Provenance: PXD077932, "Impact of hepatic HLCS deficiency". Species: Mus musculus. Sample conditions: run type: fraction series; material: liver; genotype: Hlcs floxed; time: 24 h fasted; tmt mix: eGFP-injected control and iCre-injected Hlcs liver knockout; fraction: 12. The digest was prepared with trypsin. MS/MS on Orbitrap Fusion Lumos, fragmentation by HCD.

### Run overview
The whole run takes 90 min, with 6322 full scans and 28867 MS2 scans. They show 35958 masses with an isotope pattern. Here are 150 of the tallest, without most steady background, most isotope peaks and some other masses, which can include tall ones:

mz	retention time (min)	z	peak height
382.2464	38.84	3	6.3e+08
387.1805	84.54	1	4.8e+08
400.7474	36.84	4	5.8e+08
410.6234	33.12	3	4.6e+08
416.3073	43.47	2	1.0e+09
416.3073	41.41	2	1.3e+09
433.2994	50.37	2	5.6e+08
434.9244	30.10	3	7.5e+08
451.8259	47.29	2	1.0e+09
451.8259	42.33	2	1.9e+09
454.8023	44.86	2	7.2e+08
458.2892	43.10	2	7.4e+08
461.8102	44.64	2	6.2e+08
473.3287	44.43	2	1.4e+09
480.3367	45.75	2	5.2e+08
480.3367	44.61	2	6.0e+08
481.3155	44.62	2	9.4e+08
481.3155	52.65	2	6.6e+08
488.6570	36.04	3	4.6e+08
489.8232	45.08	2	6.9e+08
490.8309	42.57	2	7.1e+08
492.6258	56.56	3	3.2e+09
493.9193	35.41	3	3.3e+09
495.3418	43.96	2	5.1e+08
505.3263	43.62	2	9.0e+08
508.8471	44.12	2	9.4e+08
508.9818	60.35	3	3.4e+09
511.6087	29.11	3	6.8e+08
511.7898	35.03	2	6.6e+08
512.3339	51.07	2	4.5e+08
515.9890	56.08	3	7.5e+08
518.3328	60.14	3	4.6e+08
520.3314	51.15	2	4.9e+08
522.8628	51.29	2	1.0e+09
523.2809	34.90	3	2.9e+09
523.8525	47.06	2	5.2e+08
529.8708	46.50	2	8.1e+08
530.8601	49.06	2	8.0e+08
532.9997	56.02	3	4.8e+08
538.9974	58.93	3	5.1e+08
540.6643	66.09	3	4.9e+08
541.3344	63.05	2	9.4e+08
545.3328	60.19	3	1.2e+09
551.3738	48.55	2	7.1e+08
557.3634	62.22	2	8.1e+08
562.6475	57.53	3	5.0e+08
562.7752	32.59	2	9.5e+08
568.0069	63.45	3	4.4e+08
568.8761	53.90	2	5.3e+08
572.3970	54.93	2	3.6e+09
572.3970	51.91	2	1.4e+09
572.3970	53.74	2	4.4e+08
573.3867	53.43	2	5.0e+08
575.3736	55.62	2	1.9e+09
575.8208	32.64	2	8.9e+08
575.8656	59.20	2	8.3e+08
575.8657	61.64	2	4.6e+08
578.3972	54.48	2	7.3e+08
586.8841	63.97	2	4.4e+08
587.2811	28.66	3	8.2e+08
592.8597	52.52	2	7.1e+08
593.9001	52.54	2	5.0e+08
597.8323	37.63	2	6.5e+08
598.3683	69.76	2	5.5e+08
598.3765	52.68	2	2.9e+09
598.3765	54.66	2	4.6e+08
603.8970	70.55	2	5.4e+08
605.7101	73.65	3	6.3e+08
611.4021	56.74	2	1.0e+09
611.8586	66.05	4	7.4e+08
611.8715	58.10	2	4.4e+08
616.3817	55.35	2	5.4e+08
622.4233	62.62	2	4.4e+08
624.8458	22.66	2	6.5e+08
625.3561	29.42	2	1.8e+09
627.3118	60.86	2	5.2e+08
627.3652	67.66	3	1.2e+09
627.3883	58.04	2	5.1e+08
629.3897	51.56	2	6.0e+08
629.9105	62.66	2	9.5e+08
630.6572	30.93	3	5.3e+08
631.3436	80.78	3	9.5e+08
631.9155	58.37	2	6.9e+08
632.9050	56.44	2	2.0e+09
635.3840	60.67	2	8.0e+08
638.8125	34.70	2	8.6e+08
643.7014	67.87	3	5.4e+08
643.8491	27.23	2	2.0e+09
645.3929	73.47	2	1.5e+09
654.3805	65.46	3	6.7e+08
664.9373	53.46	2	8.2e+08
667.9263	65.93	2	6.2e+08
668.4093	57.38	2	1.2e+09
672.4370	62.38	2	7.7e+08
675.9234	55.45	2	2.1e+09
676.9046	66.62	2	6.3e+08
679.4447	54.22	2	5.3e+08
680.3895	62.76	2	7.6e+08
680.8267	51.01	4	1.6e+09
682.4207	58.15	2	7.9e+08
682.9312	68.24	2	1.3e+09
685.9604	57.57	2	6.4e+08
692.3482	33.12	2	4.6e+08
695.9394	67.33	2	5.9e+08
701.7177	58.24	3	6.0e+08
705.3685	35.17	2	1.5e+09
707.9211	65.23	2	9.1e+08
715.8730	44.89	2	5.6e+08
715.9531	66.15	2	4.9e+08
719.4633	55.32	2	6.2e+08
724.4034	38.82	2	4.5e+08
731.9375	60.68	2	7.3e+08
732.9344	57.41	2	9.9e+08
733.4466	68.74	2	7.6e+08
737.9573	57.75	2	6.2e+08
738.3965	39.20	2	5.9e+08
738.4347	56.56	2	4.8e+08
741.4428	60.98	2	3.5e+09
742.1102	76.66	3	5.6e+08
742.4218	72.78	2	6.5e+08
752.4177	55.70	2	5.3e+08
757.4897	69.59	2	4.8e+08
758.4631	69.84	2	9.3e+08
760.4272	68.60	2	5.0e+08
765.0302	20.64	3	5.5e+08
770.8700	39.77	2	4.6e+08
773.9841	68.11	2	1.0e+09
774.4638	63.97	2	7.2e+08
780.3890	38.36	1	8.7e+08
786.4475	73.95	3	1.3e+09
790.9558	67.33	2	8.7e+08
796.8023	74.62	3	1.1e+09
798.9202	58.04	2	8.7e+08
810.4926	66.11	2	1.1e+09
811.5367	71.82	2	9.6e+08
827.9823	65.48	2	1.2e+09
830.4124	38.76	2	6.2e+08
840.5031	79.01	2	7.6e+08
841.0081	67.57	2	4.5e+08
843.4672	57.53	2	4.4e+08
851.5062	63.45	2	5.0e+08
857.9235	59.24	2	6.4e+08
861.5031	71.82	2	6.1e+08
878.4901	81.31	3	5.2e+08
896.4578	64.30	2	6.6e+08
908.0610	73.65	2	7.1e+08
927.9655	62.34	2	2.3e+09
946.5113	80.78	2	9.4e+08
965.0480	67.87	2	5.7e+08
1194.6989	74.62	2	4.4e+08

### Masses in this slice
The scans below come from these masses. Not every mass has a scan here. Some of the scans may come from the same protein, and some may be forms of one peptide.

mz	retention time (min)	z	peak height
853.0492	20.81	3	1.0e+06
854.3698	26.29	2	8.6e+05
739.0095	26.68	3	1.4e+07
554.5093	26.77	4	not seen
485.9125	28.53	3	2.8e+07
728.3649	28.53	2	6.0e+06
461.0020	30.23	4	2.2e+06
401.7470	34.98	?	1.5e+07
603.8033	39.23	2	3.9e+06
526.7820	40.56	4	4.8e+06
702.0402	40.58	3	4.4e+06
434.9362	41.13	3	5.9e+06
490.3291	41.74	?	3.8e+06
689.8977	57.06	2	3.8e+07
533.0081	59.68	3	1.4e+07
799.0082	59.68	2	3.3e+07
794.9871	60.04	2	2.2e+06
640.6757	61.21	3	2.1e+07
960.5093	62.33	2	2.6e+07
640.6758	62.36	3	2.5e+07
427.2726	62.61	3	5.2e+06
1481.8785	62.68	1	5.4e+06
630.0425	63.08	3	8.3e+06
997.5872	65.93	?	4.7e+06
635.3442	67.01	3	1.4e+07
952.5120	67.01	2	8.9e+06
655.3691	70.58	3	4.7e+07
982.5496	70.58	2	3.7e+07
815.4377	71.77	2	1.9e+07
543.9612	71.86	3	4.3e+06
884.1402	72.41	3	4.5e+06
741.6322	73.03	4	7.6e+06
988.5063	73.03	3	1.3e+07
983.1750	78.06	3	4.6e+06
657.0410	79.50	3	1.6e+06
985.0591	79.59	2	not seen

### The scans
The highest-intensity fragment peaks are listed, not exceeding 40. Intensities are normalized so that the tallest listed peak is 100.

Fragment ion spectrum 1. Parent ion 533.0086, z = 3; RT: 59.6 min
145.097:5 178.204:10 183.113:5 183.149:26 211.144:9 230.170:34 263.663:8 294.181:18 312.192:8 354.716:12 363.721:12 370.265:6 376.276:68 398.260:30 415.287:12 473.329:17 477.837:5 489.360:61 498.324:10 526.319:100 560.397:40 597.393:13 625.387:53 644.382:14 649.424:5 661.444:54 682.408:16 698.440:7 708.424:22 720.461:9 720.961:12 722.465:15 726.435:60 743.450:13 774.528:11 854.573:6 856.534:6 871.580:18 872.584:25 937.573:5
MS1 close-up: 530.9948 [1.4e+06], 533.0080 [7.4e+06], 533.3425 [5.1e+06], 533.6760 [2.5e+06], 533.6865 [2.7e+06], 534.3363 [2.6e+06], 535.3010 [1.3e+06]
Proposed peptide: [TMT6plex]-PAQVTPLTALK[TMT6plex] 99%
What each peak is:
mz,ion
183.149,int PL-CO
211.144,int PL
230.170,whole tag
294.181,int TPL-H2O
312.192,int TPL
370.265,a2
376.276,y1
398.260,b2
489.360,y2
498.324,a3
526.319,b3
560.397,y3
597.393,a4
625.387,b4
661.444,y4
698.440,a5
708.424,b5-H2O
726.435,b5
774.528,y5
871.580,y6

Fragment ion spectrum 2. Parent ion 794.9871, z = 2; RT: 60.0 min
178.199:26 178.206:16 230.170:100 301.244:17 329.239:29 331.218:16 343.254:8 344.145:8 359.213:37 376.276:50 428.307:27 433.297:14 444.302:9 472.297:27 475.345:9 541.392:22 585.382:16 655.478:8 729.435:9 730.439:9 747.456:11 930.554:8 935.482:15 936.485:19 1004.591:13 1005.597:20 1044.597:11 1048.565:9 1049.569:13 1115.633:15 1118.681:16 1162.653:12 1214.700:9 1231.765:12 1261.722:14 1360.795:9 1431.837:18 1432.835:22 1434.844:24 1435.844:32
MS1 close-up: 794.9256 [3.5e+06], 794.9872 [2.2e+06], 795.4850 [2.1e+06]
Proposed peptide: [TMT6plex]-EIIGSLSNAVK[TMT6plex] 99%
What each peak is:
mz,ion
230.170,whole tag
331.218,a1
359.213,b1
376.276,y1
444.302,a2
472.297,b2
475.345,y2
585.382,b3
729.435,b5
747.456,y5
930.554,y7-NH3
1004.591,y8

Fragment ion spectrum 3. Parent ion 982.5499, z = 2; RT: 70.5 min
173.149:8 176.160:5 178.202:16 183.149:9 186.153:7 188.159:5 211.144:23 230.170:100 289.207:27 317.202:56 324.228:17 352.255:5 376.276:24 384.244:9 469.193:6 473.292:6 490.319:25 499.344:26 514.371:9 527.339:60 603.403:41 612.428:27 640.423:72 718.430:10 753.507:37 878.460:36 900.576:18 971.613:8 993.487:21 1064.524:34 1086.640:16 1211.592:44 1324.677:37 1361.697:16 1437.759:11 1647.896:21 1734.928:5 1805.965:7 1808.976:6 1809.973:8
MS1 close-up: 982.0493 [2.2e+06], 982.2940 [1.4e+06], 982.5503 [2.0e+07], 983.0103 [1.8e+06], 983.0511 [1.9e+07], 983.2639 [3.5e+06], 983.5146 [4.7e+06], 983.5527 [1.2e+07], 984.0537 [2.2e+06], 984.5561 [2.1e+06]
Proposed peptide: [TMT6plex]-SPLIIFADC[Carbamidomethyl]DLNK[TMT6plex] 99%
What each peak is:
mz,ion
183.149,int PL-CO
211.144,int PL
230.170,whole tag
289.207,a1
317.202,b1
324.228,int PLI
376.276,y1
473.292,y2-NH3
490.319,y2
499.344,a3
527.339,b3
603.403,y3
612.428,a4
640.423,b4
718.430,y4
753.507,b5
878.460,y5
900.576,b6
971.613,b7
993.487,y6
1064.524,y7
1086.640,b8
1211.592,y8
1324.677,y9
1361.697,b10
1437.759,y10
1647.896,y12

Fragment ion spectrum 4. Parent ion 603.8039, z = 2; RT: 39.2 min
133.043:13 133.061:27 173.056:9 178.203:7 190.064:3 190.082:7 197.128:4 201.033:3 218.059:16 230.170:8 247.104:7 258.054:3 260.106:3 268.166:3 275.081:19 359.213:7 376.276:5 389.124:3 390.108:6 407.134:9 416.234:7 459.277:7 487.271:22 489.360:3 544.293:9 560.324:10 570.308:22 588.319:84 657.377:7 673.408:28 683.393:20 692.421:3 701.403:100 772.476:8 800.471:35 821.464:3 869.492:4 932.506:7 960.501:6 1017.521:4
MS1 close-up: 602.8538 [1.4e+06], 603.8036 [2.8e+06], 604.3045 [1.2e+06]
Proposed peptide: [TMT6plex]-EGATLVC[Carbamidomethyl]GGN 99%
What each peak is:
mz,ion
133.043,C(cam) immonium
133.061,y1
173.056,y2-NH3
190.064,int C[Carbamidomethyl]G-CO
190.082,y2
218.059,int C[Carbamidomethyl]G
230.170,whole tag
247.104,y3
260.106,int VC[Carbamidomethyl]
275.081,int C[Carbamidomethyl]GG
359.213,b1
389.124,y4-H2O
390.108,y4-NH3
407.134,y4
416.234,b2
459.277,a3
487.271,b3
560.324,a4
570.308,b4-H2O
588.319,b4
673.408,a5
683.393,b5-H2O
701.403,b5
772.476,a6
800.471,b6
932.506,a7
960.501,b7
1017.521,b8

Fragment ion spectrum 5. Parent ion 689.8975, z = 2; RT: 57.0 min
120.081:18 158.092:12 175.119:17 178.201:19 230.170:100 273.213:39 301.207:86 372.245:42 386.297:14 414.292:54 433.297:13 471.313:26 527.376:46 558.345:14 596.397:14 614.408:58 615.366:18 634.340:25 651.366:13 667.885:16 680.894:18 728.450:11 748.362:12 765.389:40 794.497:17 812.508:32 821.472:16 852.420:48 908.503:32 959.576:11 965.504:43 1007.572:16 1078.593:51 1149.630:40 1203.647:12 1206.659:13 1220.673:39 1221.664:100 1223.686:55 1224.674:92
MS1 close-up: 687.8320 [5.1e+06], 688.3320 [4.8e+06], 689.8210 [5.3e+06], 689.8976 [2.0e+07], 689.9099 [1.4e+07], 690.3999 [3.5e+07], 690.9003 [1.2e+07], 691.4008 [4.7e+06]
Proposed peptide: [TMT6plex]-ALLSPTFTSGR 99%
What each peak is:
mz,ion
120.081,F immonium
158.092,y1-NH3
175.119,y1
230.170,whole tag
273.213,a1
301.207,b1
386.297,a2
414.292,b2
527.376,b3
596.397,b4-H2O
614.408,b4
680.894,parent-H2O 2+
748.362,y7-NH3
765.389,y7
794.497,b6-H2O
812.508,b6
852.420,y8
959.576,b7
965.504,y9
1078.593,y10

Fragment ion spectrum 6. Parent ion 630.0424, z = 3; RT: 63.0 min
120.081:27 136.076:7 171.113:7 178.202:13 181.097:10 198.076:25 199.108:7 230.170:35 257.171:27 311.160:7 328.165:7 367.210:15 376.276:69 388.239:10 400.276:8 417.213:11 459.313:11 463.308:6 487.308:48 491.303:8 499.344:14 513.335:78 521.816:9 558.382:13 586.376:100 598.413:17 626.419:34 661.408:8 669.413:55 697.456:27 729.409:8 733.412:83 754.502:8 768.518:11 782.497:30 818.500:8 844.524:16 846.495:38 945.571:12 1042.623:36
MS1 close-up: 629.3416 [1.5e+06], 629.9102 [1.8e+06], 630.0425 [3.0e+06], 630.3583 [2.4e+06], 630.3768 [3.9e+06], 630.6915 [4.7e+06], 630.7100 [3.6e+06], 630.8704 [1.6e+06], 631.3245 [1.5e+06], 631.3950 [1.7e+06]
Proposed peptide: [TMT6plex]-GTVVM[Oxidation]IPTFALHK[TMT6plex] 99%
What each peak is:
mz,ion
120.081,F immonium
171.113,int PT-CO
181.097,int PT-H2O
199.108,int PT
230.170,whole tag
257.171,y2 2+
376.276,y1
388.239,b2
417.213,int PTFA
459.313,a3
487.308,b3
513.335,y2
521.816,y7 2+
558.382,a4
586.376,b4
626.419,y3
669.413,b5-CH4SO
697.456,y4
733.412,b5
782.497,b6-CH4SO
818.500,a6
844.524,y5
846.495,b6
945.571,y6
1042.623,y7

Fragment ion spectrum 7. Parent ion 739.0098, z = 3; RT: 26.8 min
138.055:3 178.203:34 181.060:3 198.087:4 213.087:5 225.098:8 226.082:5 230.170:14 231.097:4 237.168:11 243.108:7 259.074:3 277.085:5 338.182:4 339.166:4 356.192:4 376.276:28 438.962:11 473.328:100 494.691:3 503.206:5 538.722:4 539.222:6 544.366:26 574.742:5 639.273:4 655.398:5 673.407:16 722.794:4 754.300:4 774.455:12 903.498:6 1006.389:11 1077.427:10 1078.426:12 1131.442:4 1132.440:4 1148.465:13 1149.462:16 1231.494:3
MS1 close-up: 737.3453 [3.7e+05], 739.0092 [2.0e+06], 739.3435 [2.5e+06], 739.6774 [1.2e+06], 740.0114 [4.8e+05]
Proposed peptide: QNLEGDHNDAAM[Oxidation]ETEAPK[TMT6plex] 90%
What each peak is:
mz,ion
213.087,int ET-H2O
225.098,b2-H2O
226.082,b2-NH3
230.170,whole tag
231.097,int ET
237.168,y2 2+
243.108,b2
259.074,int M[Oxidation]E-H2O
277.085,int M[Oxidation]E
338.182,b3-H2O
339.166,b3-NH3
356.192,b3
376.276,y1
473.328,y2
503.206,b9-H2O 2+
538.722,b10-H2O 2+
544.366,y3
639.273,b6-H2O
655.398,y4-H2O
673.407,y4
774.455,y5
903.498,y6
1006.389,b9-NH3
1077.427,b10-NH3
1078.426,b10-NH3 iso1
1148.465,b11-NH3
1149.462,b11-NH3 iso1

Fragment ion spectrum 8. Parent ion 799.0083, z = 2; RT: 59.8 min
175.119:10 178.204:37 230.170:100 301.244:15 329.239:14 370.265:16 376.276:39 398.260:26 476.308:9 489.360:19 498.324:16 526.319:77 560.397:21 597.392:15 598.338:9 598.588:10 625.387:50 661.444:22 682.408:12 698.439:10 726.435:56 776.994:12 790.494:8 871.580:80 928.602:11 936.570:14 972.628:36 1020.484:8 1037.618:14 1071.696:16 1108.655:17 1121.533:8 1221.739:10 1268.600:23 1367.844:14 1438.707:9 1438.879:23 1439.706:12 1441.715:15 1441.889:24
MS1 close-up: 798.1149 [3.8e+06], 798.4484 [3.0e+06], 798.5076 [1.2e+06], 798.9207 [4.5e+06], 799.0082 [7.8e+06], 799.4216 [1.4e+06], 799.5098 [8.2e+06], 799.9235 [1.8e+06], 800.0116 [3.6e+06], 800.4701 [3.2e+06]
The same neutral mass as scan 1, at another charge and at about the same time. Shared peaks include scan 1's b3, b4, b5, y1, y2, y3, y4 and y6.
Proposed peptide: [TMT6plex]-PAQVTPLTALK[TMT6plex] 99%
What each peak is:
mz,ion
230.170,whole tag
370.265,a2
376.276,y1
398.260,b2
489.360,y2
498.324,a3
526.319,b3
560.397,y3
597.392,a4
625.387,b4
661.444,y4
698.439,a5
726.435,b5
790.494,parent-NH3 2+
871.580,y6
936.570,b7
972.628,y7
1037.618,b8
1071.696,y8
1108.655,b9
1221.739,b10

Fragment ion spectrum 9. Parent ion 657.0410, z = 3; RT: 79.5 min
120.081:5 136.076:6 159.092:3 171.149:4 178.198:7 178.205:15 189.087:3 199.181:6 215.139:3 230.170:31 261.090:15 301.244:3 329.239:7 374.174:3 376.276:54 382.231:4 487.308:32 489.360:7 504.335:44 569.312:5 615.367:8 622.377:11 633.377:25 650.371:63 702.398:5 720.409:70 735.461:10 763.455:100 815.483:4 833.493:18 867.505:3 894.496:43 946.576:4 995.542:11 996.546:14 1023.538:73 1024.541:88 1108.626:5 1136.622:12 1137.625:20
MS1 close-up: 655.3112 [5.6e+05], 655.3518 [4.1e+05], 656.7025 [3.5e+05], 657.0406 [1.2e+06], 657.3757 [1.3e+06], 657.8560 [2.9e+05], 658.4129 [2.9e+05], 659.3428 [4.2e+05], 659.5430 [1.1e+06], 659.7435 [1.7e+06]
Proposed peptide: [TMT6plex]-VGTYLMELLSEQK[TMT6plex] 99%
What each peak is:
mz,ion
136.076,Y immonium
230.170,whole tag
261.090,int ME
301.244,a1
329.239,b1
374.174,int LME
376.276,y1
487.308,b3
504.335,y2
615.367,y3-H2O
622.377,a4
633.377,y3
650.371,b4
702.398,y4-H2O
720.409,y4
735.461,a5
763.455,b5
815.483,y5-H2O
833.493,y5
894.496,b6
946.576,y6
995.542,a7
1023.538,b7
1024.541,b7 iso1
1108.626,a8
1136.622,b8

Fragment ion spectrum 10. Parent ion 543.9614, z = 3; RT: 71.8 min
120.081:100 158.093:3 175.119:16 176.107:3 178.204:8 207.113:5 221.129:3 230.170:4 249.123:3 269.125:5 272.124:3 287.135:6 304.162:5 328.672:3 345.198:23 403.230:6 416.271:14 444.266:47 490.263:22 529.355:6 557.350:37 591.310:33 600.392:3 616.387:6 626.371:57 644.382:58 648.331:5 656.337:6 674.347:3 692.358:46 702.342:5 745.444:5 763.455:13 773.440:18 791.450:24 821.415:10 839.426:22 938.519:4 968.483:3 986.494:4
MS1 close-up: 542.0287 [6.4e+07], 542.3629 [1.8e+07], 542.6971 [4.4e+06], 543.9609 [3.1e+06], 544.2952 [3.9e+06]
Proposed peptide: [TMT6plex]-DVISFFTTSVER 99%
What each peak is:
mz,ion
120.081,F immonium
158.093,y1-NH3
175.119,y1
221.129,int FT-CO
230.170,whole tag
249.123,int FT
287.135,y2-NH3
304.162,y2
345.198,b1
403.230,y3
416.271,a2
444.266,b2
490.263,y4
529.355,a3
557.350,b3
591.310,y5
616.387,a4
626.371,b4-H2O
644.382,b4
674.347,y6-H2O
692.358,y6
763.455,a5
773.440,b5-H2O
791.450,b5
821.415,y7-H2O
839.426,y7
938.519,b6
968.483,y8-H2O
986.494,y8

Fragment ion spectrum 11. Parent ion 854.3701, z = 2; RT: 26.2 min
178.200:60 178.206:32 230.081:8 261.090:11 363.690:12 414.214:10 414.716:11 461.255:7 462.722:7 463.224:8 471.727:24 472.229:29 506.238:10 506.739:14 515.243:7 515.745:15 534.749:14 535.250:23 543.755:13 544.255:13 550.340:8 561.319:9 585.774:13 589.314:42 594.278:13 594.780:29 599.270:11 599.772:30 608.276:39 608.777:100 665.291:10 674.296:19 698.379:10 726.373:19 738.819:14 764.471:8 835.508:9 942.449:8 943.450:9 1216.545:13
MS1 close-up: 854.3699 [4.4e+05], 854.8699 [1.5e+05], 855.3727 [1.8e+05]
Proposed peptide: [TMT6plex]-GSSQHTDSGEMEVD 85%; something unlisted 15%
What each peak is:
mz,ion
461.255,b3
462.722,b7-H2O 2+
463.224,b7-H2O 2+ iso1
471.727,b7 2+
506.238,b8-H2O 2+
515.243,b8 2+
534.749,b9-H2O 2+
543.755,b9 2+
544.255,b9 2+ iso1
561.319,a4
589.314,b4
599.270,b10-H2O 2+
608.276,b10 2+
698.379,a5
726.373,b5
942.449,b7
943.450,b7 iso1

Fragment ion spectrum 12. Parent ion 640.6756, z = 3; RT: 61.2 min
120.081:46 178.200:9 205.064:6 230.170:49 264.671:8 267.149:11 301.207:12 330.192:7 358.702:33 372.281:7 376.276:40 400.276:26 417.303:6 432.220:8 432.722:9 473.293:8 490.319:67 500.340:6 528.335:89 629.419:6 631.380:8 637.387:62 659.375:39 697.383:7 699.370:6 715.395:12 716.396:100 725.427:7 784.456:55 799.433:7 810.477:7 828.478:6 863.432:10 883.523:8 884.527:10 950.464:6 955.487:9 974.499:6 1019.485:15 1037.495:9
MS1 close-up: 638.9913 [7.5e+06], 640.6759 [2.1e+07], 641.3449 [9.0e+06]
Proposed peptide: [TMT6plex]-AVQMGM[Oxidation]SSVFFNK[TMT6plex] 99%
What each peak is:
mz,ion
120.081,F immonium
205.064,int GM[Oxidation]
230.170,whole tag
301.207,b1
372.281,a2
376.276,y1
400.276,b2
473.293,y2-NH3
490.319,y2
500.340,a3
528.335,b3
631.380,a4
637.387,y3
659.375,b4
699.370,b5-NH3
716.396,b5
784.456,y4
799.433,b6-CH4SO
863.432,b6
883.523,y5
950.464,b7
1019.485,b8-H2O
1037.495,b8

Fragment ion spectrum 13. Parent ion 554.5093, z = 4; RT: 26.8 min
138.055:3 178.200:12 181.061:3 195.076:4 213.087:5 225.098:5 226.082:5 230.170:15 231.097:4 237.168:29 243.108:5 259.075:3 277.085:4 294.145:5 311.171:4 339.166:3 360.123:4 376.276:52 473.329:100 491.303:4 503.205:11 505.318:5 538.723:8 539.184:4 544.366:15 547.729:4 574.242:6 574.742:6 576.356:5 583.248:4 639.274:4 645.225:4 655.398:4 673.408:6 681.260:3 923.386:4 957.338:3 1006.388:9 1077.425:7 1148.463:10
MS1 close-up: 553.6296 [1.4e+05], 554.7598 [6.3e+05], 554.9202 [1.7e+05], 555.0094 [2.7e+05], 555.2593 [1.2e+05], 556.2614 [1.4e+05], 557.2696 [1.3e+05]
The same neutral mass as scan 7, at another charge and at about the same time. Shared peaks include that scan's b2, y1, y2, y2 2+, y3 and y4.
Proposed peptide: QNLEGDHNDAAM[Oxidation]ETEAPK[TMT6plex] 90%
What each peak is:
mz,ion
213.087,int ET-H2O
225.098,b2-H2O
226.082,b2-NH3
230.170,whole tag
231.097,int ET
237.168,y2 2+
243.108,b2
259.075,int M[Oxidation]E-H2O
277.085,int M[Oxidation]E
339.166,b3-NH3
376.276,y1
473.329,y2
503.205,b9-H2O 2+
538.723,b10-H2O 2+
544.366,y3
547.729,b10 2+
574.242,b11-H2O 2+
574.742,b11-H2O 2+ iso1
583.248,b11 2+
639.274,b6-H2O
655.398,y4-H2O
673.408,y4
1006.388,b9-NH3
1077.425,b10-NH3
1148.463,b11-NH3

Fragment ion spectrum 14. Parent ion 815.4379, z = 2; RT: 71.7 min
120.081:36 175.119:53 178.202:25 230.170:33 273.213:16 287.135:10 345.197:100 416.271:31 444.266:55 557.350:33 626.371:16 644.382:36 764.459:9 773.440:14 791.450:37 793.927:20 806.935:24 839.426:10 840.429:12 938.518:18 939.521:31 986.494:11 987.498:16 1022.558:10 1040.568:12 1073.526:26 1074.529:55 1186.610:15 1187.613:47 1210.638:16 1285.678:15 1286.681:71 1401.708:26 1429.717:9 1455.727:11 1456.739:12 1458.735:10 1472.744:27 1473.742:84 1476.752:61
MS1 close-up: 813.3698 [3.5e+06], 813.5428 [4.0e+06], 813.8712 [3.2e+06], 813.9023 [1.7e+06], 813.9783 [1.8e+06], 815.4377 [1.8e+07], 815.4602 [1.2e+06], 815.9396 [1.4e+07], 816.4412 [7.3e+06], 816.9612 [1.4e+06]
Same neutral mass as scan 10, in a different charge state and at about the same time. Recurring here: that scan's b2, b3, b4, b5, b6, y1, y7 and y8.
Proposed peptide: [TMT6plex]-DVISFFTTSVER 99%
What each peak is:
mz,ion
120.081,F immonium
175.119,y1
230.170,whole tag
287.135,y2-NH3
345.197,b1
416.271,a2
444.266,b2
557.350,b3
626.371,b4-H2O
644.382,b4
773.440,b5-H2O
791.450,b5
839.426,y7
938.518,b6
986.494,y8
1073.526,y9
1186.610,y10
1285.678,y11

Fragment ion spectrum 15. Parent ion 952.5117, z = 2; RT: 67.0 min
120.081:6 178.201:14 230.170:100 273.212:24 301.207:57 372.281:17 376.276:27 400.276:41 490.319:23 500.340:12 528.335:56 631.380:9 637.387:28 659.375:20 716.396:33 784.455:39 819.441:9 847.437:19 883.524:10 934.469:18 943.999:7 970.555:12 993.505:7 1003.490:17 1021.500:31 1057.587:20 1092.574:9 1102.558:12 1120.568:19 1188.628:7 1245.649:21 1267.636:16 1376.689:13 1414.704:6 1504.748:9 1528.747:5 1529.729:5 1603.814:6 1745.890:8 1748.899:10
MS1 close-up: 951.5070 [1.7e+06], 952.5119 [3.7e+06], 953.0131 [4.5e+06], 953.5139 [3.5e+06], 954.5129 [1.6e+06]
Compared with scan 12, the neutral mass is about 16.00 Da lighter. The peaks in common include scan 12's b3, b4, b5, y1, y2, y3, y4 and y5. Shifted by that mass: that scan's b6 to 847.437, b7 to 934.469, b8 to 1021.500.
Proposed peptide: [TMT6plex]-AVQMGMSSVFFNK[TMT6plex] 99%
What each peak is:
mz,ion
120.081,F immonium
230.170,whole tag
273.212,a1
301.207,b1
372.281,a2
376.276,y1
400.276,b2
490.319,y2
500.340,a3
528.335,b3
631.380,a4
637.387,y3
659.375,b4
716.396,b5
784.455,y4
819.441,a6
847.437,b6
883.524,y5
934.469,b7
943.999,parent-NH3 2+
970.555,y6
993.505,a8
1003.490,b8-H2O
1021.500,b8
1057.587,y7
1092.574,a9
1102.558,b9-H2O
1120.568,b9
1188.628,y8
1245.649,y9
1267.636,b10
1376.689,y10
1414.704,b11
1504.748,y11
1528.747,b12
1603.814,y12

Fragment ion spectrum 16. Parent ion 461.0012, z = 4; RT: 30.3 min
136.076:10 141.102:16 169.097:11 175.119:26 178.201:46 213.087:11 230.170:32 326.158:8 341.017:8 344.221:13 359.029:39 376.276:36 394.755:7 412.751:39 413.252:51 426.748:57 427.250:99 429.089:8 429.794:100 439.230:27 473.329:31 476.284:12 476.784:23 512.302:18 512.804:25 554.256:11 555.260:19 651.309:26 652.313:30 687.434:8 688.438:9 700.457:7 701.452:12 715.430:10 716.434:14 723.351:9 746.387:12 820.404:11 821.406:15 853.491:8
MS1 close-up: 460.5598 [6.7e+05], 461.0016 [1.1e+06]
Proposed peptide: [TMT6plex]-RETVHVAPAPDTYR 99%
What each peak is:
mz,ion
136.076,Y immonium
175.119,y1
230.170,whole tag
326.158,y5 2+
426.748,b5 2+
439.230,y3
476.284,b6 2+
554.256,y4
651.309,y5
687.434,a4
715.430,b4

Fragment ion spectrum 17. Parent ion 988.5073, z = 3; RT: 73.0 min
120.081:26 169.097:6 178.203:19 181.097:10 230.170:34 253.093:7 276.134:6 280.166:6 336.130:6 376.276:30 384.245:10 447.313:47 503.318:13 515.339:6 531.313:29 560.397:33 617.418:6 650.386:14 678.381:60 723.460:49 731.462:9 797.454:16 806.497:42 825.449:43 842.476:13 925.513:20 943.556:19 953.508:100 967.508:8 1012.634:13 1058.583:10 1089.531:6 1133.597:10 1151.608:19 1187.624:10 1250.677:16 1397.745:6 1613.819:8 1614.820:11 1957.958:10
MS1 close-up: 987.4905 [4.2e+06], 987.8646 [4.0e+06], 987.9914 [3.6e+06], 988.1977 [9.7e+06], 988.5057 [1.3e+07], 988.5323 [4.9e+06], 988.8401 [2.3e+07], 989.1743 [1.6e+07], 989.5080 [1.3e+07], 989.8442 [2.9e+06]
Proposed peptide: [TMT6plex]-PGFFFQPTVFTDVEDHM[Oxidation]YIAK[TMT6plex] 95%
What each peak is:
mz,ion
120.081,F immonium
230.170,whole tag
253.093,int DH
276.134,int FQ
376.276,y1
384.245,b2
447.313,y2
503.318,a3
531.313,b3
560.397,y3
650.386,a4
678.381,b4
723.460,y4
797.454,a5
806.497,y5-CH4SO
825.449,b5
925.513,a6
943.556,y6-CH4SO
953.508,b6
1058.583,y7-CH4SO
1133.597,b8-H2O
1151.608,b8
1187.624,y8-CH4SO
1250.677,b9
1397.745,b10
1613.819,b12
1614.820,b12 iso1

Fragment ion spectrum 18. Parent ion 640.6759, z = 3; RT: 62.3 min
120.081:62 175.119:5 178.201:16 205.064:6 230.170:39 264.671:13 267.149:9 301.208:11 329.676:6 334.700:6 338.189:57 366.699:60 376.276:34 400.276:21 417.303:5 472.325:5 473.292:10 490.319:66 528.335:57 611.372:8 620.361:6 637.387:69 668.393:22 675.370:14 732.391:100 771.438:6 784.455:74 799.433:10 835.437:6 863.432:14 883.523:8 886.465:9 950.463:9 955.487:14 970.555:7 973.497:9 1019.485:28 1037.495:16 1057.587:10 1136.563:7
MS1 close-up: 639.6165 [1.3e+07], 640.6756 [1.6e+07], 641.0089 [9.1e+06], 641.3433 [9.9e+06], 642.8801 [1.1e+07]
Same precursor as scan 12. A modification may sit on another residue here, which would move the fragments between the two sites. Shared peaks include scan 12's b6, b7, b8, y1, y2, y3, y4 and y5.
Proposed peptide: [TMT6plex]-AVQM[Oxidation]GMSSVFFNK[TMT6plex] 99%
What each peak is:
mz,ion
120.081,F immonium
205.064,int M[Oxidation]G
230.170,whole tag
301.208,b1
376.276,y1
400.276,b2
473.292,y2-NH3
490.319,y2
528.335,b3
611.372,b4-CH4SO
620.361,y3-NH3
637.387,y3
668.393,b5-CH4SO
675.370,b4
732.391,b5
784.455,y4
799.433,b6-CH4SO
835.437,a6
863.432,b6
883.523,y5
886.465,b7-CH4SO
950.463,b7
970.555,y6
973.497,b8-CH4SO
1019.485,b8-H2O
1037.495,b8
1057.587,y7
1136.563,b9

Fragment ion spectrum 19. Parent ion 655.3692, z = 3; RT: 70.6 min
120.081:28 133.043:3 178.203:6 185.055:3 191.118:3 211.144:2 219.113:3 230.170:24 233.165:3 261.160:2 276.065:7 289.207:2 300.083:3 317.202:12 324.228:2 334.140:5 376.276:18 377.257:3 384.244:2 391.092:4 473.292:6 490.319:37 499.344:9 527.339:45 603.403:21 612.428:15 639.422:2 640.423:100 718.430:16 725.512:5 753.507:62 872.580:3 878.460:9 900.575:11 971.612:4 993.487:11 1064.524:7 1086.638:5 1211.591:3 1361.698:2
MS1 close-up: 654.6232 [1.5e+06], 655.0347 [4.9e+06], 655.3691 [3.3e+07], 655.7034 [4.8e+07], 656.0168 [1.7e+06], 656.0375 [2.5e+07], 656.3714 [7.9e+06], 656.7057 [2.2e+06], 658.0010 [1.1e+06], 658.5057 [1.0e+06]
Same neutral mass as scan 3, at another charge and at about the same time. The peaks in common include scan 3's y1, y2, y3, y4, y5, y6, y7 and y8.
Proposed peptide: [TMT6plex]-SPLIIFADC[Carbamidomethyl]DLNK[TMT6plex] 99%
What each peak is:
mz,ion
120.081,F immonium
133.043,C(cam) immonium
191.118,int FA-CO
211.144,int PL
219.113,int FA
230.170,whole tag
233.165,int IF-CO
261.160,int IF
276.065,int DC[Carbamidomethyl]
289.207,a1
317.202,b1
324.228,int PLI
334.140,int FAD
376.276,y1
391.092,int DC[Carbamidomethyl]D
473.292,y2-NH3
490.319,y2
499.344,a3
527.339,b3
603.403,y3
612.428,a4
640.423,b4
718.430,y4
725.512,a5
753.507,b5
872.580,a6
878.460,y5
900.575,b6
971.612,b7
993.487,y6
1064.524,y7
1086.638,b8
1211.591,y8
1361.698,b10

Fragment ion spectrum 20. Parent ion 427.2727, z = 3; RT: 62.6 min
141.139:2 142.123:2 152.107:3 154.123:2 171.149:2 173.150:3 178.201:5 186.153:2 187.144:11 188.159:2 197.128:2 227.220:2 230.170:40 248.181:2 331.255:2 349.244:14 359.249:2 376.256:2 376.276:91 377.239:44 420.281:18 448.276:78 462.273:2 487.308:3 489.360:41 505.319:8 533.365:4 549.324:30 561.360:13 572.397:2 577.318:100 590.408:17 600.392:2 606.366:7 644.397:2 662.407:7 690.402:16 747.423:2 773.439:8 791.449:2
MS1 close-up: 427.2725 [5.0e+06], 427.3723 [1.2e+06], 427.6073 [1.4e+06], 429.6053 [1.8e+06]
Proposed peptide: [TMT6plex]-FAELTLK[TMT6plex] 99%
What each peak is:
mz,ion
230.170,whole tag
349.244,a1
359.249,y1-NH3
376.276,y1
377.239,b1
420.281,a2
448.276,b2
489.360,y2
549.324,a3
572.397,y3-H2O
577.318,b3
590.408,y3
662.407,a4
690.402,b4
773.439,b5-H2O
791.449,b5

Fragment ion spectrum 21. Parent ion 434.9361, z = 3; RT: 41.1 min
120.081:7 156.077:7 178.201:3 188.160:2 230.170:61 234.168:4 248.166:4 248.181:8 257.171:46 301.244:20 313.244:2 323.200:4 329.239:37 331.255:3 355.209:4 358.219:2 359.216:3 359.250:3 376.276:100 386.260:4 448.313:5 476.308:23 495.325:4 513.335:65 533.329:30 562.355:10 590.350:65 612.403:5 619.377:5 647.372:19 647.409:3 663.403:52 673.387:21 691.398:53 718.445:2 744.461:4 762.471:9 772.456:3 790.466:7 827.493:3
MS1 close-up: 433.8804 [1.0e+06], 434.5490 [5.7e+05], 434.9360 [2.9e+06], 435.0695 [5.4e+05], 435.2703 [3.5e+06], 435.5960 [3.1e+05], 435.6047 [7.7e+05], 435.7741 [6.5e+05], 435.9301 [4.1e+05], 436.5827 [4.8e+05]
Proposed peptide: [TMT6plex]-VFGGTVHK[TMT6plex] 99%
What each peak is:
mz,ion
120.081,F immonium
230.170,whole tag
257.171,y2 2+
301.244,a1
329.239,b1
359.250,y1-NH3
376.276,y1
448.313,a2
476.308,b2
495.325,y2-H2O
513.335,y2
533.329,b3
562.355,a4
590.350,b4
612.403,y3
663.403,a5
673.387,b5-H2O
691.398,b5
762.471,a6
772.456,b6-H2O
790.466,b6
827.493,y6

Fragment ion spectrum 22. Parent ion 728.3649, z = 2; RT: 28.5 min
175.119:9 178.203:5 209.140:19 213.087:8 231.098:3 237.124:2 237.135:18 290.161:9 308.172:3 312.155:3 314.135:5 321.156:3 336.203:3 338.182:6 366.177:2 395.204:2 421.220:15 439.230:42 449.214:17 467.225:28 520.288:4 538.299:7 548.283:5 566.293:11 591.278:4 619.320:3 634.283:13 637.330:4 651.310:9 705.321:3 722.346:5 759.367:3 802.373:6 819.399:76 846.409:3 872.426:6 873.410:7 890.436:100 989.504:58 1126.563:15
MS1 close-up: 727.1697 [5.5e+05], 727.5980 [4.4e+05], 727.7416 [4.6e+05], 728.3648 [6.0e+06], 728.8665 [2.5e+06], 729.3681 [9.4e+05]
Against scan 16, this peptide measures about 385.26 Da lighter. Shared peaks include that scan's y1, y3 and y5.
Proposed peptide: ETVHVAPAPDTYR 99%
What each peak is:
mz,ion
175.119,y1
209.140,int VH-CO
213.087,b2-H2O
231.098,b2
237.135,int VH
308.172,int HVA
312.155,b3-H2O
314.135,int PDT
321.156,y2-NH3
336.203,int VHV
338.182,y2
421.220,y3-H2O
439.230,y3
449.214,b4-H2O
467.225,b4
538.299,a5
548.283,b5-H2O
566.293,b5
619.320,b6-H2O
634.283,y5-NH3
637.330,b6
651.310,y5
705.321,y6-NH3
722.346,y6
802.373,y7-NH3
819.399,y7
872.426,y8-H2O
873.410,y8-NH3
890.436,y8
989.504,y9
1126.563,y10

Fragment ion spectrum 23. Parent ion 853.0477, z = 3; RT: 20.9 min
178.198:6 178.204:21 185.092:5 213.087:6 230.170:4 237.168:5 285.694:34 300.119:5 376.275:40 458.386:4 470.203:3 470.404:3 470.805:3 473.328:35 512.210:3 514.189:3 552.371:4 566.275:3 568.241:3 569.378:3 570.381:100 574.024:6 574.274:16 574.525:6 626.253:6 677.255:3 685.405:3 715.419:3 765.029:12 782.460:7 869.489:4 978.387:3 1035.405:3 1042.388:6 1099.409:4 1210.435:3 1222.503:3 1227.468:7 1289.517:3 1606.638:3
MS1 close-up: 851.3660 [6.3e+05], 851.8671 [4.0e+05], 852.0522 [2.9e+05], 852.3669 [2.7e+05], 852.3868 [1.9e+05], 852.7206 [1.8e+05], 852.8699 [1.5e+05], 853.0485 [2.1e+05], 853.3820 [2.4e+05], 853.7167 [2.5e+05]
Proposed peptide: TGSEHNGPM[Oxidation]DGQSGSETSPDPPK[TMT6plex] 95%
What each peak is:
mz,ion
185.092,int SP
213.087,int PD
230.170,whole tag
237.168,y2 2+
285.694,y3 2+
300.119,int SPD
376.275,y1
473.328,y2
512.210,b5
552.371,y3-H2O
570.381,y3
626.253,b6
677.255,b14-H2O 2+
685.405,y4
782.460,y5
869.489,y6
978.387,b10-CH4SO
1035.405,b11-CH4SO
1042.388,b10
1099.409,b11
1210.435,b12-NH3
1227.468,b12

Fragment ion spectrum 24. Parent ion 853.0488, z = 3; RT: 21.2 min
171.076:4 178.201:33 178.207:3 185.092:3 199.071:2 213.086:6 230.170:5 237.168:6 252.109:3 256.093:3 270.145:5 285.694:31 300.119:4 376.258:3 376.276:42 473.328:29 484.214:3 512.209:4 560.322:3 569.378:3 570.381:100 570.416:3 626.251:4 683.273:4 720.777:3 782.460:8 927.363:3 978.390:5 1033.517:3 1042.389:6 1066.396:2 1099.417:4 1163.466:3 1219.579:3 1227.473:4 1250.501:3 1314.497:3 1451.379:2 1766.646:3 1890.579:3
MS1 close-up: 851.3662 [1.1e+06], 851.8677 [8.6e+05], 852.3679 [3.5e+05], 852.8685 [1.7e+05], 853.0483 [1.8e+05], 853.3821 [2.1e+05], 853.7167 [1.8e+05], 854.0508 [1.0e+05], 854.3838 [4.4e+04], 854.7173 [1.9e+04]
Same precursor as scan 23 and at about the same time. Shared peaks include that scan's b11, b12, y1, y2, y2 2+, y3, y3 2+ and y5.
Proposed peptide: TGSEHNGPM[Oxidation]DGQSGSETSPDPPK[TMT6plex] 95%
What each peak is:
mz,ion
185.092,int SP
213.086,int PD
230.170,whole tag
237.168,y2 2+
252.109,int HN
285.694,y3 2+
300.119,int SPD
376.276,y1
473.328,y2
484.214,a5
512.209,b5
570.381,y3
626.251,b6
683.273,b7
720.777,b15-H2O 2+
782.460,y5
927.363,b9
978.390,b10-CH4SO
1042.389,b10
1099.417,b11
1163.466,b12-CH4SO
1227.473,b12
1250.501,b13-CH4SO
1314.497,b13

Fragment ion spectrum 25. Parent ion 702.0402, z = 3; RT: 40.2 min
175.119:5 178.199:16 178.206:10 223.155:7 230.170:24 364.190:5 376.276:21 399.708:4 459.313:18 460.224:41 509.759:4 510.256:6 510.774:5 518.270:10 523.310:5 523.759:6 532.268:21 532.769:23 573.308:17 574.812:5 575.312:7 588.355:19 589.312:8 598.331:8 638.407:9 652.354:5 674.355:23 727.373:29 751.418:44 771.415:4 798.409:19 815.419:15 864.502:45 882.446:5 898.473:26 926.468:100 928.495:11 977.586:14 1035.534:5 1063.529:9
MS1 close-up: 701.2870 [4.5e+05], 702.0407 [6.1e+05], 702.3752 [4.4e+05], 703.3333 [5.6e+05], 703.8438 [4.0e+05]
Proposed peptide: RTPATAEAQHIIYEM[Oxidation]K[TMT6plex] 99%
What each peak is:
mz,ion
230.170,whole tag
364.190,b7 2+
376.276,y1
399.708,b8 2+
459.313,y2-CH4SO
523.310,y2
523.759,b10-NH3 2+
532.268,b10 2+
532.769,b10 2+ iso1
588.355,y3-CH4SO
598.331,b6
652.354,y3
727.373,b7
751.418,y4-CH4SO
798.409,b8
815.419,y4
864.502,y5-CH4SO
898.473,a9
926.468,b9
928.495,y5
977.586,y6-CH4SO
1035.534,a10
1063.529,b10

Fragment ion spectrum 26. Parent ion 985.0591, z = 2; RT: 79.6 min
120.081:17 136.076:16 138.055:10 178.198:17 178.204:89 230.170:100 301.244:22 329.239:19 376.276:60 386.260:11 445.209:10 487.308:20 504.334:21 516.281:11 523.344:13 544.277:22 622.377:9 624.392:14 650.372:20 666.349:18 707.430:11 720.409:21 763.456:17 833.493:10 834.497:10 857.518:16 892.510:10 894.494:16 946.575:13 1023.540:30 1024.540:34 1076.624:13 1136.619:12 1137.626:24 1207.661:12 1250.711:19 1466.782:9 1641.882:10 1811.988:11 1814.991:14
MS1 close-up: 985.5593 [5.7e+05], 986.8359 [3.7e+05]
Same neutral mass as scan 9, in a different charge state and at about the same time. Shared peaks include scan 9's b6, b7, b8, y1, y2, y4, y5 and y6.
Proposed peptide: [TMT6plex]-VGTYLMELLSEQK[TMT6plex] 99%
What each peak is:
mz,ion
136.076,Y immonium
230.170,whole tag
301.244,a1
329.239,b1
376.276,y1
386.260,b2
487.308,b3
504.334,y2
622.377,a4
650.372,b4
720.409,y4
763.456,b5
833.493,y5
834.497,y5 iso1
894.494,b6
946.575,y6
1023.540,b7
1024.540,b7 iso1
1136.619,b8

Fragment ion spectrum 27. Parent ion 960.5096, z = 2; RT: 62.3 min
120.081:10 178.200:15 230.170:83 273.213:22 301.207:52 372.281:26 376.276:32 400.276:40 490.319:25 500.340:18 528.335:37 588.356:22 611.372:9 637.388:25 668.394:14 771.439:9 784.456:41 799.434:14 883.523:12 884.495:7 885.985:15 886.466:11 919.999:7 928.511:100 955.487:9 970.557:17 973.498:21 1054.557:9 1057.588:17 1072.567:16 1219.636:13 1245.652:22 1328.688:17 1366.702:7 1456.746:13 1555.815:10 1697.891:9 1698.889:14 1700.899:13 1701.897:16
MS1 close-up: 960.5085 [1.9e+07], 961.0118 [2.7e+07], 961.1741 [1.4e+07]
Same neutral mass as scan 12, at another charge. A modification may sit on another residue here, which would move the fragments between the two sites. Shared peaks include scan 12's b1, b2, b3, y1, y2, y3, y4 and y5.
Proposed peptide: [TMT6plex]-AVQM[Oxidation]GMSSVFFNK[TMT6plex] 90%; [TMT6plex]-AVQMGM[Oxidation]SSVFFNK[TMT6plex] 5%
Same sequence; the site is what is uncertain.
What each peak is, assuming the first:
mz,ion
120.081,F immonium
230.170,whole tag
273.213,a1
301.207,b1
372.281,a2
376.276,y1
400.276,b2
490.319,y2
500.340,a3
528.335,b3
611.372,b4-CH4SO
637.388,y3
668.394,b5-CH4SO
784.456,y4
799.434,b6-CH4SO
883.523,y5
886.466,b7-CH4SO
928.511,parent-CH4SO 2+
970.557,y6
973.498,b8-CH4SO
1057.588,y7
1072.567,b9-CH4SO
1219.636,b10-CH4SO
1245.652,y9
1328.688,y10-CH4SO
1366.702,b11-CH4SO
1456.746,y11-CH4SO
1555.815,y12-CH4SO

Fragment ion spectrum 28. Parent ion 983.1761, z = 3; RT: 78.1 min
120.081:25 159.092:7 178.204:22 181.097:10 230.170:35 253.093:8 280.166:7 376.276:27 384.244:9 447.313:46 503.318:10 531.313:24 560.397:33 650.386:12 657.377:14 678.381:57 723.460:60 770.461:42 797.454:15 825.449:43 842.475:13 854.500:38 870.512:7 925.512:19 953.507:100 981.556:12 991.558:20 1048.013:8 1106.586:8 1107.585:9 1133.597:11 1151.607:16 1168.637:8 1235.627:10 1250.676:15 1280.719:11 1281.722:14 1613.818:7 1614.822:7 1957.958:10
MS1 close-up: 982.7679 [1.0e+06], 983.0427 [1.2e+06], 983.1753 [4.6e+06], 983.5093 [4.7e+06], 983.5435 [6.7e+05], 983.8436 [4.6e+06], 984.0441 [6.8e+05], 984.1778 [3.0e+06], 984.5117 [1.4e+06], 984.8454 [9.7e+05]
Against scan 17, this peptide measures about 15.99 Da lighter. Recurring here: that scan's b6, b8, b9, b12, y1, y2, y3 and y4.
Proposed peptide: [TMT6plex]-PGFFFQPTVFTDVEDHMYIAK[TMT6plex] 99%
What each peak is:
mz,ion
120.081,F immonium
230.170,whole tag
253.093,int DH
376.276,y1
384.244,b2
447.313,y2
503.318,a3
531.313,b3
560.397,y3
650.386,a4
678.381,b4
723.460,y4
797.454,a5
825.449,b5
854.500,y5
925.512,a6
953.507,b6
991.558,y6
1106.586,y7
1107.585,y7 iso1
1133.597,b8-H2O
1151.607,b8
1235.627,y8
1250.676,b9
1613.818,b12
1614.822,b12 iso1

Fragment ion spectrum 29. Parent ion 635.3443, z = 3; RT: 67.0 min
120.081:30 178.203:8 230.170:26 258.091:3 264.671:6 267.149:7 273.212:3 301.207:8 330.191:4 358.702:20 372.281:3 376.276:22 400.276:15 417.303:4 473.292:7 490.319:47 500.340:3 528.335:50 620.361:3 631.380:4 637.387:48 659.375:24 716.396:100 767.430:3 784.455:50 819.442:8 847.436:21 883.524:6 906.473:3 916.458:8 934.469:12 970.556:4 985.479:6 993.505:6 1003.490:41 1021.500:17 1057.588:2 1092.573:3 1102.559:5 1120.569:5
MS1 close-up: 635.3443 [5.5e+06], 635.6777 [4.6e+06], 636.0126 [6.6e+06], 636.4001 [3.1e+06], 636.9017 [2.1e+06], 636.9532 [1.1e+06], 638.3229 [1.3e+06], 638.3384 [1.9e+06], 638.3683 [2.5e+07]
Same neutral mass as scan 15, in a different charge state and at about the same time. The peaks in common include that scan's b9, y1, y2, y3, y4, y5, y6 and y7.
Proposed peptide: [TMT6plex]-AVQMGMSSVFFNK[TMT6plex] 99%
What each peak is:
mz,ion
120.081,F immonium
230.170,whole tag
273.212,a1
301.207,b1
372.281,a2
376.276,y1
400.276,b2
473.292,y2-NH3
490.319,y2
500.340,a3
528.335,b3
620.361,y3-NH3
631.380,a4
637.387,y3
659.375,b4
716.396,b5
767.430,y4-NH3
784.455,y4
819.442,a6
847.436,b6
883.524,y5
906.473,a7
916.458,b7-H2O
934.469,b7
970.556,y6
993.505,a8
1003.490,b8-H2O
1021.500,b8
1057.588,y7
1092.573,a9
1102.559,b9-H2O
1120.569,b9

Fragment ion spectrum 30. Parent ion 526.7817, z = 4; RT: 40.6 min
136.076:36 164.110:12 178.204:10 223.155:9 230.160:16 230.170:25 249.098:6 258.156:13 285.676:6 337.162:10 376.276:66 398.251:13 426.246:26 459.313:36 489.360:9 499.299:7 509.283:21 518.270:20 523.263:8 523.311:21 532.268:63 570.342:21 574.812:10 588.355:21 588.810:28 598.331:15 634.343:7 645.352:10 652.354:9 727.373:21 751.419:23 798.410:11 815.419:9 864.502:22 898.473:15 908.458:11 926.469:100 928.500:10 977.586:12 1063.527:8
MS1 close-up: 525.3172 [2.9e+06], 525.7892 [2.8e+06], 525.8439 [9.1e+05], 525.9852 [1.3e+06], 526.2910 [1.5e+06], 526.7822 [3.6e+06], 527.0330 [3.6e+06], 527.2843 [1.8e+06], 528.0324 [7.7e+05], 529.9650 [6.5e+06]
The same neutral mass as scan 25, in a different charge state and at about the same time. Recurring here: scan 25's b9, b10, b10 2+, y1, y2, y3, y4 and y5.
Proposed peptide: RTPATAEAQHIIYEM[Oxidation]K[TMT6plex] 99%
What each peak is:
mz,ion
136.076,Y immonium
230.160,a2
230.170,whole tag
258.156,b2
337.162,int AQH
376.276,y1
398.251,a4
426.246,b4
459.313,y2-CH4SO
509.283,b5-H2O
523.263,b10-H2O 2+
523.311,y2
532.268,b10 2+
588.355,y3-CH4SO
588.810,b11 2+
598.331,b6
634.343,y3-H2O
645.352,b12 2+
652.354,y3
727.373,b7
751.419,y4-CH4SO
798.410,b8
815.419,y4
864.502,y5-CH4SO
898.473,a9
908.458,b9-H2O
926.469,b9
928.500,y5
977.586,y6-CH4SO
1063.527,b10

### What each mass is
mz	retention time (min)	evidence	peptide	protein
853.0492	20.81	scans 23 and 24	TGSEHNGPM[Oxidation]DGQSGSETSPDPPK[TMT6plex]	Hspa4l
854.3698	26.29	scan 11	[TMT6plex]-GSSQHTDSGEMEVD	Hspa4l
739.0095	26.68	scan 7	QNLEGDHNDAAM[Oxidation]ETEAPK[TMT6plex]	Hspa4l
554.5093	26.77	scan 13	QNLEGDHNDAAM[Oxidation]ETEAPK[TMT6plex]	Hspa4l
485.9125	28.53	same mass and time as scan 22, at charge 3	ETVHVAPAPDTYR	Etnppl
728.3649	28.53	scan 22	ETVHVAPAPDTYR	Etnppl
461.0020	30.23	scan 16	[TMT6plex]-RETVHVAPAPDTYR	Etnppl
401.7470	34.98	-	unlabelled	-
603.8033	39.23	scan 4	[TMT6plex]-EGATLVC[Carbamidomethyl]GGN	Aldh1l1
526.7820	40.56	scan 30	RTPATAEAQHIIYEM[Oxidation]K[TMT6plex]	Etnppl
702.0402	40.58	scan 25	RTPATAEAQHIIYEM[Oxidation]K[TMT6plex]	Etnppl
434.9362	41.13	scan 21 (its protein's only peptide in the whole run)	[TMT6plex]-VFGGTVHK[TMT6plex]	Gmps (rests on one peptide)
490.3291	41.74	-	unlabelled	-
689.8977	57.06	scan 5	[TMT6plex]-ALLSPTFTSGR	Cyp3a13
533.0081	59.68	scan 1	[TMT6plex]-PAQVTPLTALK[TMT6plex]	Aldh1l1 (or a close relative)
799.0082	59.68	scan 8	[TMT6plex]-PAQVTPLTALK[TMT6plex]	Aldh1l1 (or a close relative)
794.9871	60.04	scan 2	[TMT6plex]-EIIGSLSNAVK[TMT6plex]	Fcho2
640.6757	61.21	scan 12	[TMT6plex]-AVQMGM[Oxidation]SSVFFNK[TMT6plex]	Aldh1l1
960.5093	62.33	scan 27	[TMT6plex]-AVQM[Oxidation]GMSSVFFNK[TMT6plex] (site uncertain)	Aldh1l1
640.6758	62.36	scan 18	[TMT6plex]-AVQM[Oxidation]GMSSVFFNK[TMT6plex]	Aldh1l1
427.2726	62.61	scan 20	[TMT6plex]-FAELTLK[TMT6plex]	Aldh1l1
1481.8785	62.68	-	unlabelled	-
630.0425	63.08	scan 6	[TMT6plex]-GTVVM[Oxidation]IPTFALHK[TMT6plex]	Cyp3a13
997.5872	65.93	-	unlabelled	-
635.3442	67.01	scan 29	[TMT6plex]-AVQMGMSSVFFNK[TMT6plex]	Aldh1l1
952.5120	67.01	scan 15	[TMT6plex]-AVQMGMSSVFFNK[TMT6plex]	Aldh1l1
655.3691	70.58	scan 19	[TMT6plex]-SPLIIFADC[Carbamidomethyl]DLNK[TMT6plex]	Aldh1l1
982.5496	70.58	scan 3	[TMT6plex]-SPLIIFADC[Carbamidomethyl]DLNK[TMT6plex]	Aldh1l1
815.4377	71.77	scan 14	[TMT6plex]-DVISFFTTSVER	Cyp3a13
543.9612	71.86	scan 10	[TMT6plex]-DVISFFTTSVER	Cyp3a13
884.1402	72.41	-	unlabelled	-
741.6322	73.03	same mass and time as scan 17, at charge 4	[TMT6plex]-PGFFFQPTVFTDVEDHM[Oxidation]YIAK[TMT6plex]	Aldh1l1
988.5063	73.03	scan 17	[TMT6plex]-PGFFFQPTVFTDVEDHM[Oxidation]YIAK[TMT6plex]	Aldh1l1
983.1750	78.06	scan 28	[TMT6plex]-PGFFFQPTVFTDVEDHMYIAK[TMT6plex]	Aldh1l1
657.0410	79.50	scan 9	[TMT6plex]-VGTYLMELLSEQK[TMT6plex]	Etnppl
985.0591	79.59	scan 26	[TMT6plex]-VGTYLMELLSEQK[TMT6plex]	Etnppl

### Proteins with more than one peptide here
- Scans 1, 3, 4, 8, 12, 15, 17, 18, 19, 20, 27, 28 and 29: 6 peptides of Cytosolic 10-formyltetrahydrofolate dehydrogenase (Aldh1l1, Q8R0Y6). These scans cover residues 598-615, 678-703, 768-777 and 782-802 of its 902 residues. 1 of the peptides could also come from a close relative.
- Scans 5, 6, 10 and 14: 3 peptides of Cytochrome P450 3A13 (Cyp3a13, Q64464). These scans cover residues 131-141, 244-255 and 391-403 of its 503 residues.
- Scans 7, 11, 13, 23 and 24: 3 peptides of Heat shock 70 kDa protein 4L (Hspa4l, P48722). These scans cover residues 501-518 and 802-838 of its 838 residues.
- Scans 9, 16, 22, 25, 26 and 30: 4 peptides of Ethanolamine-phosphate phospho-lyase (Etnppl, Q8BWU8). These scans cover residues 162-175, 339-351 and 378-393 of its 499 residues.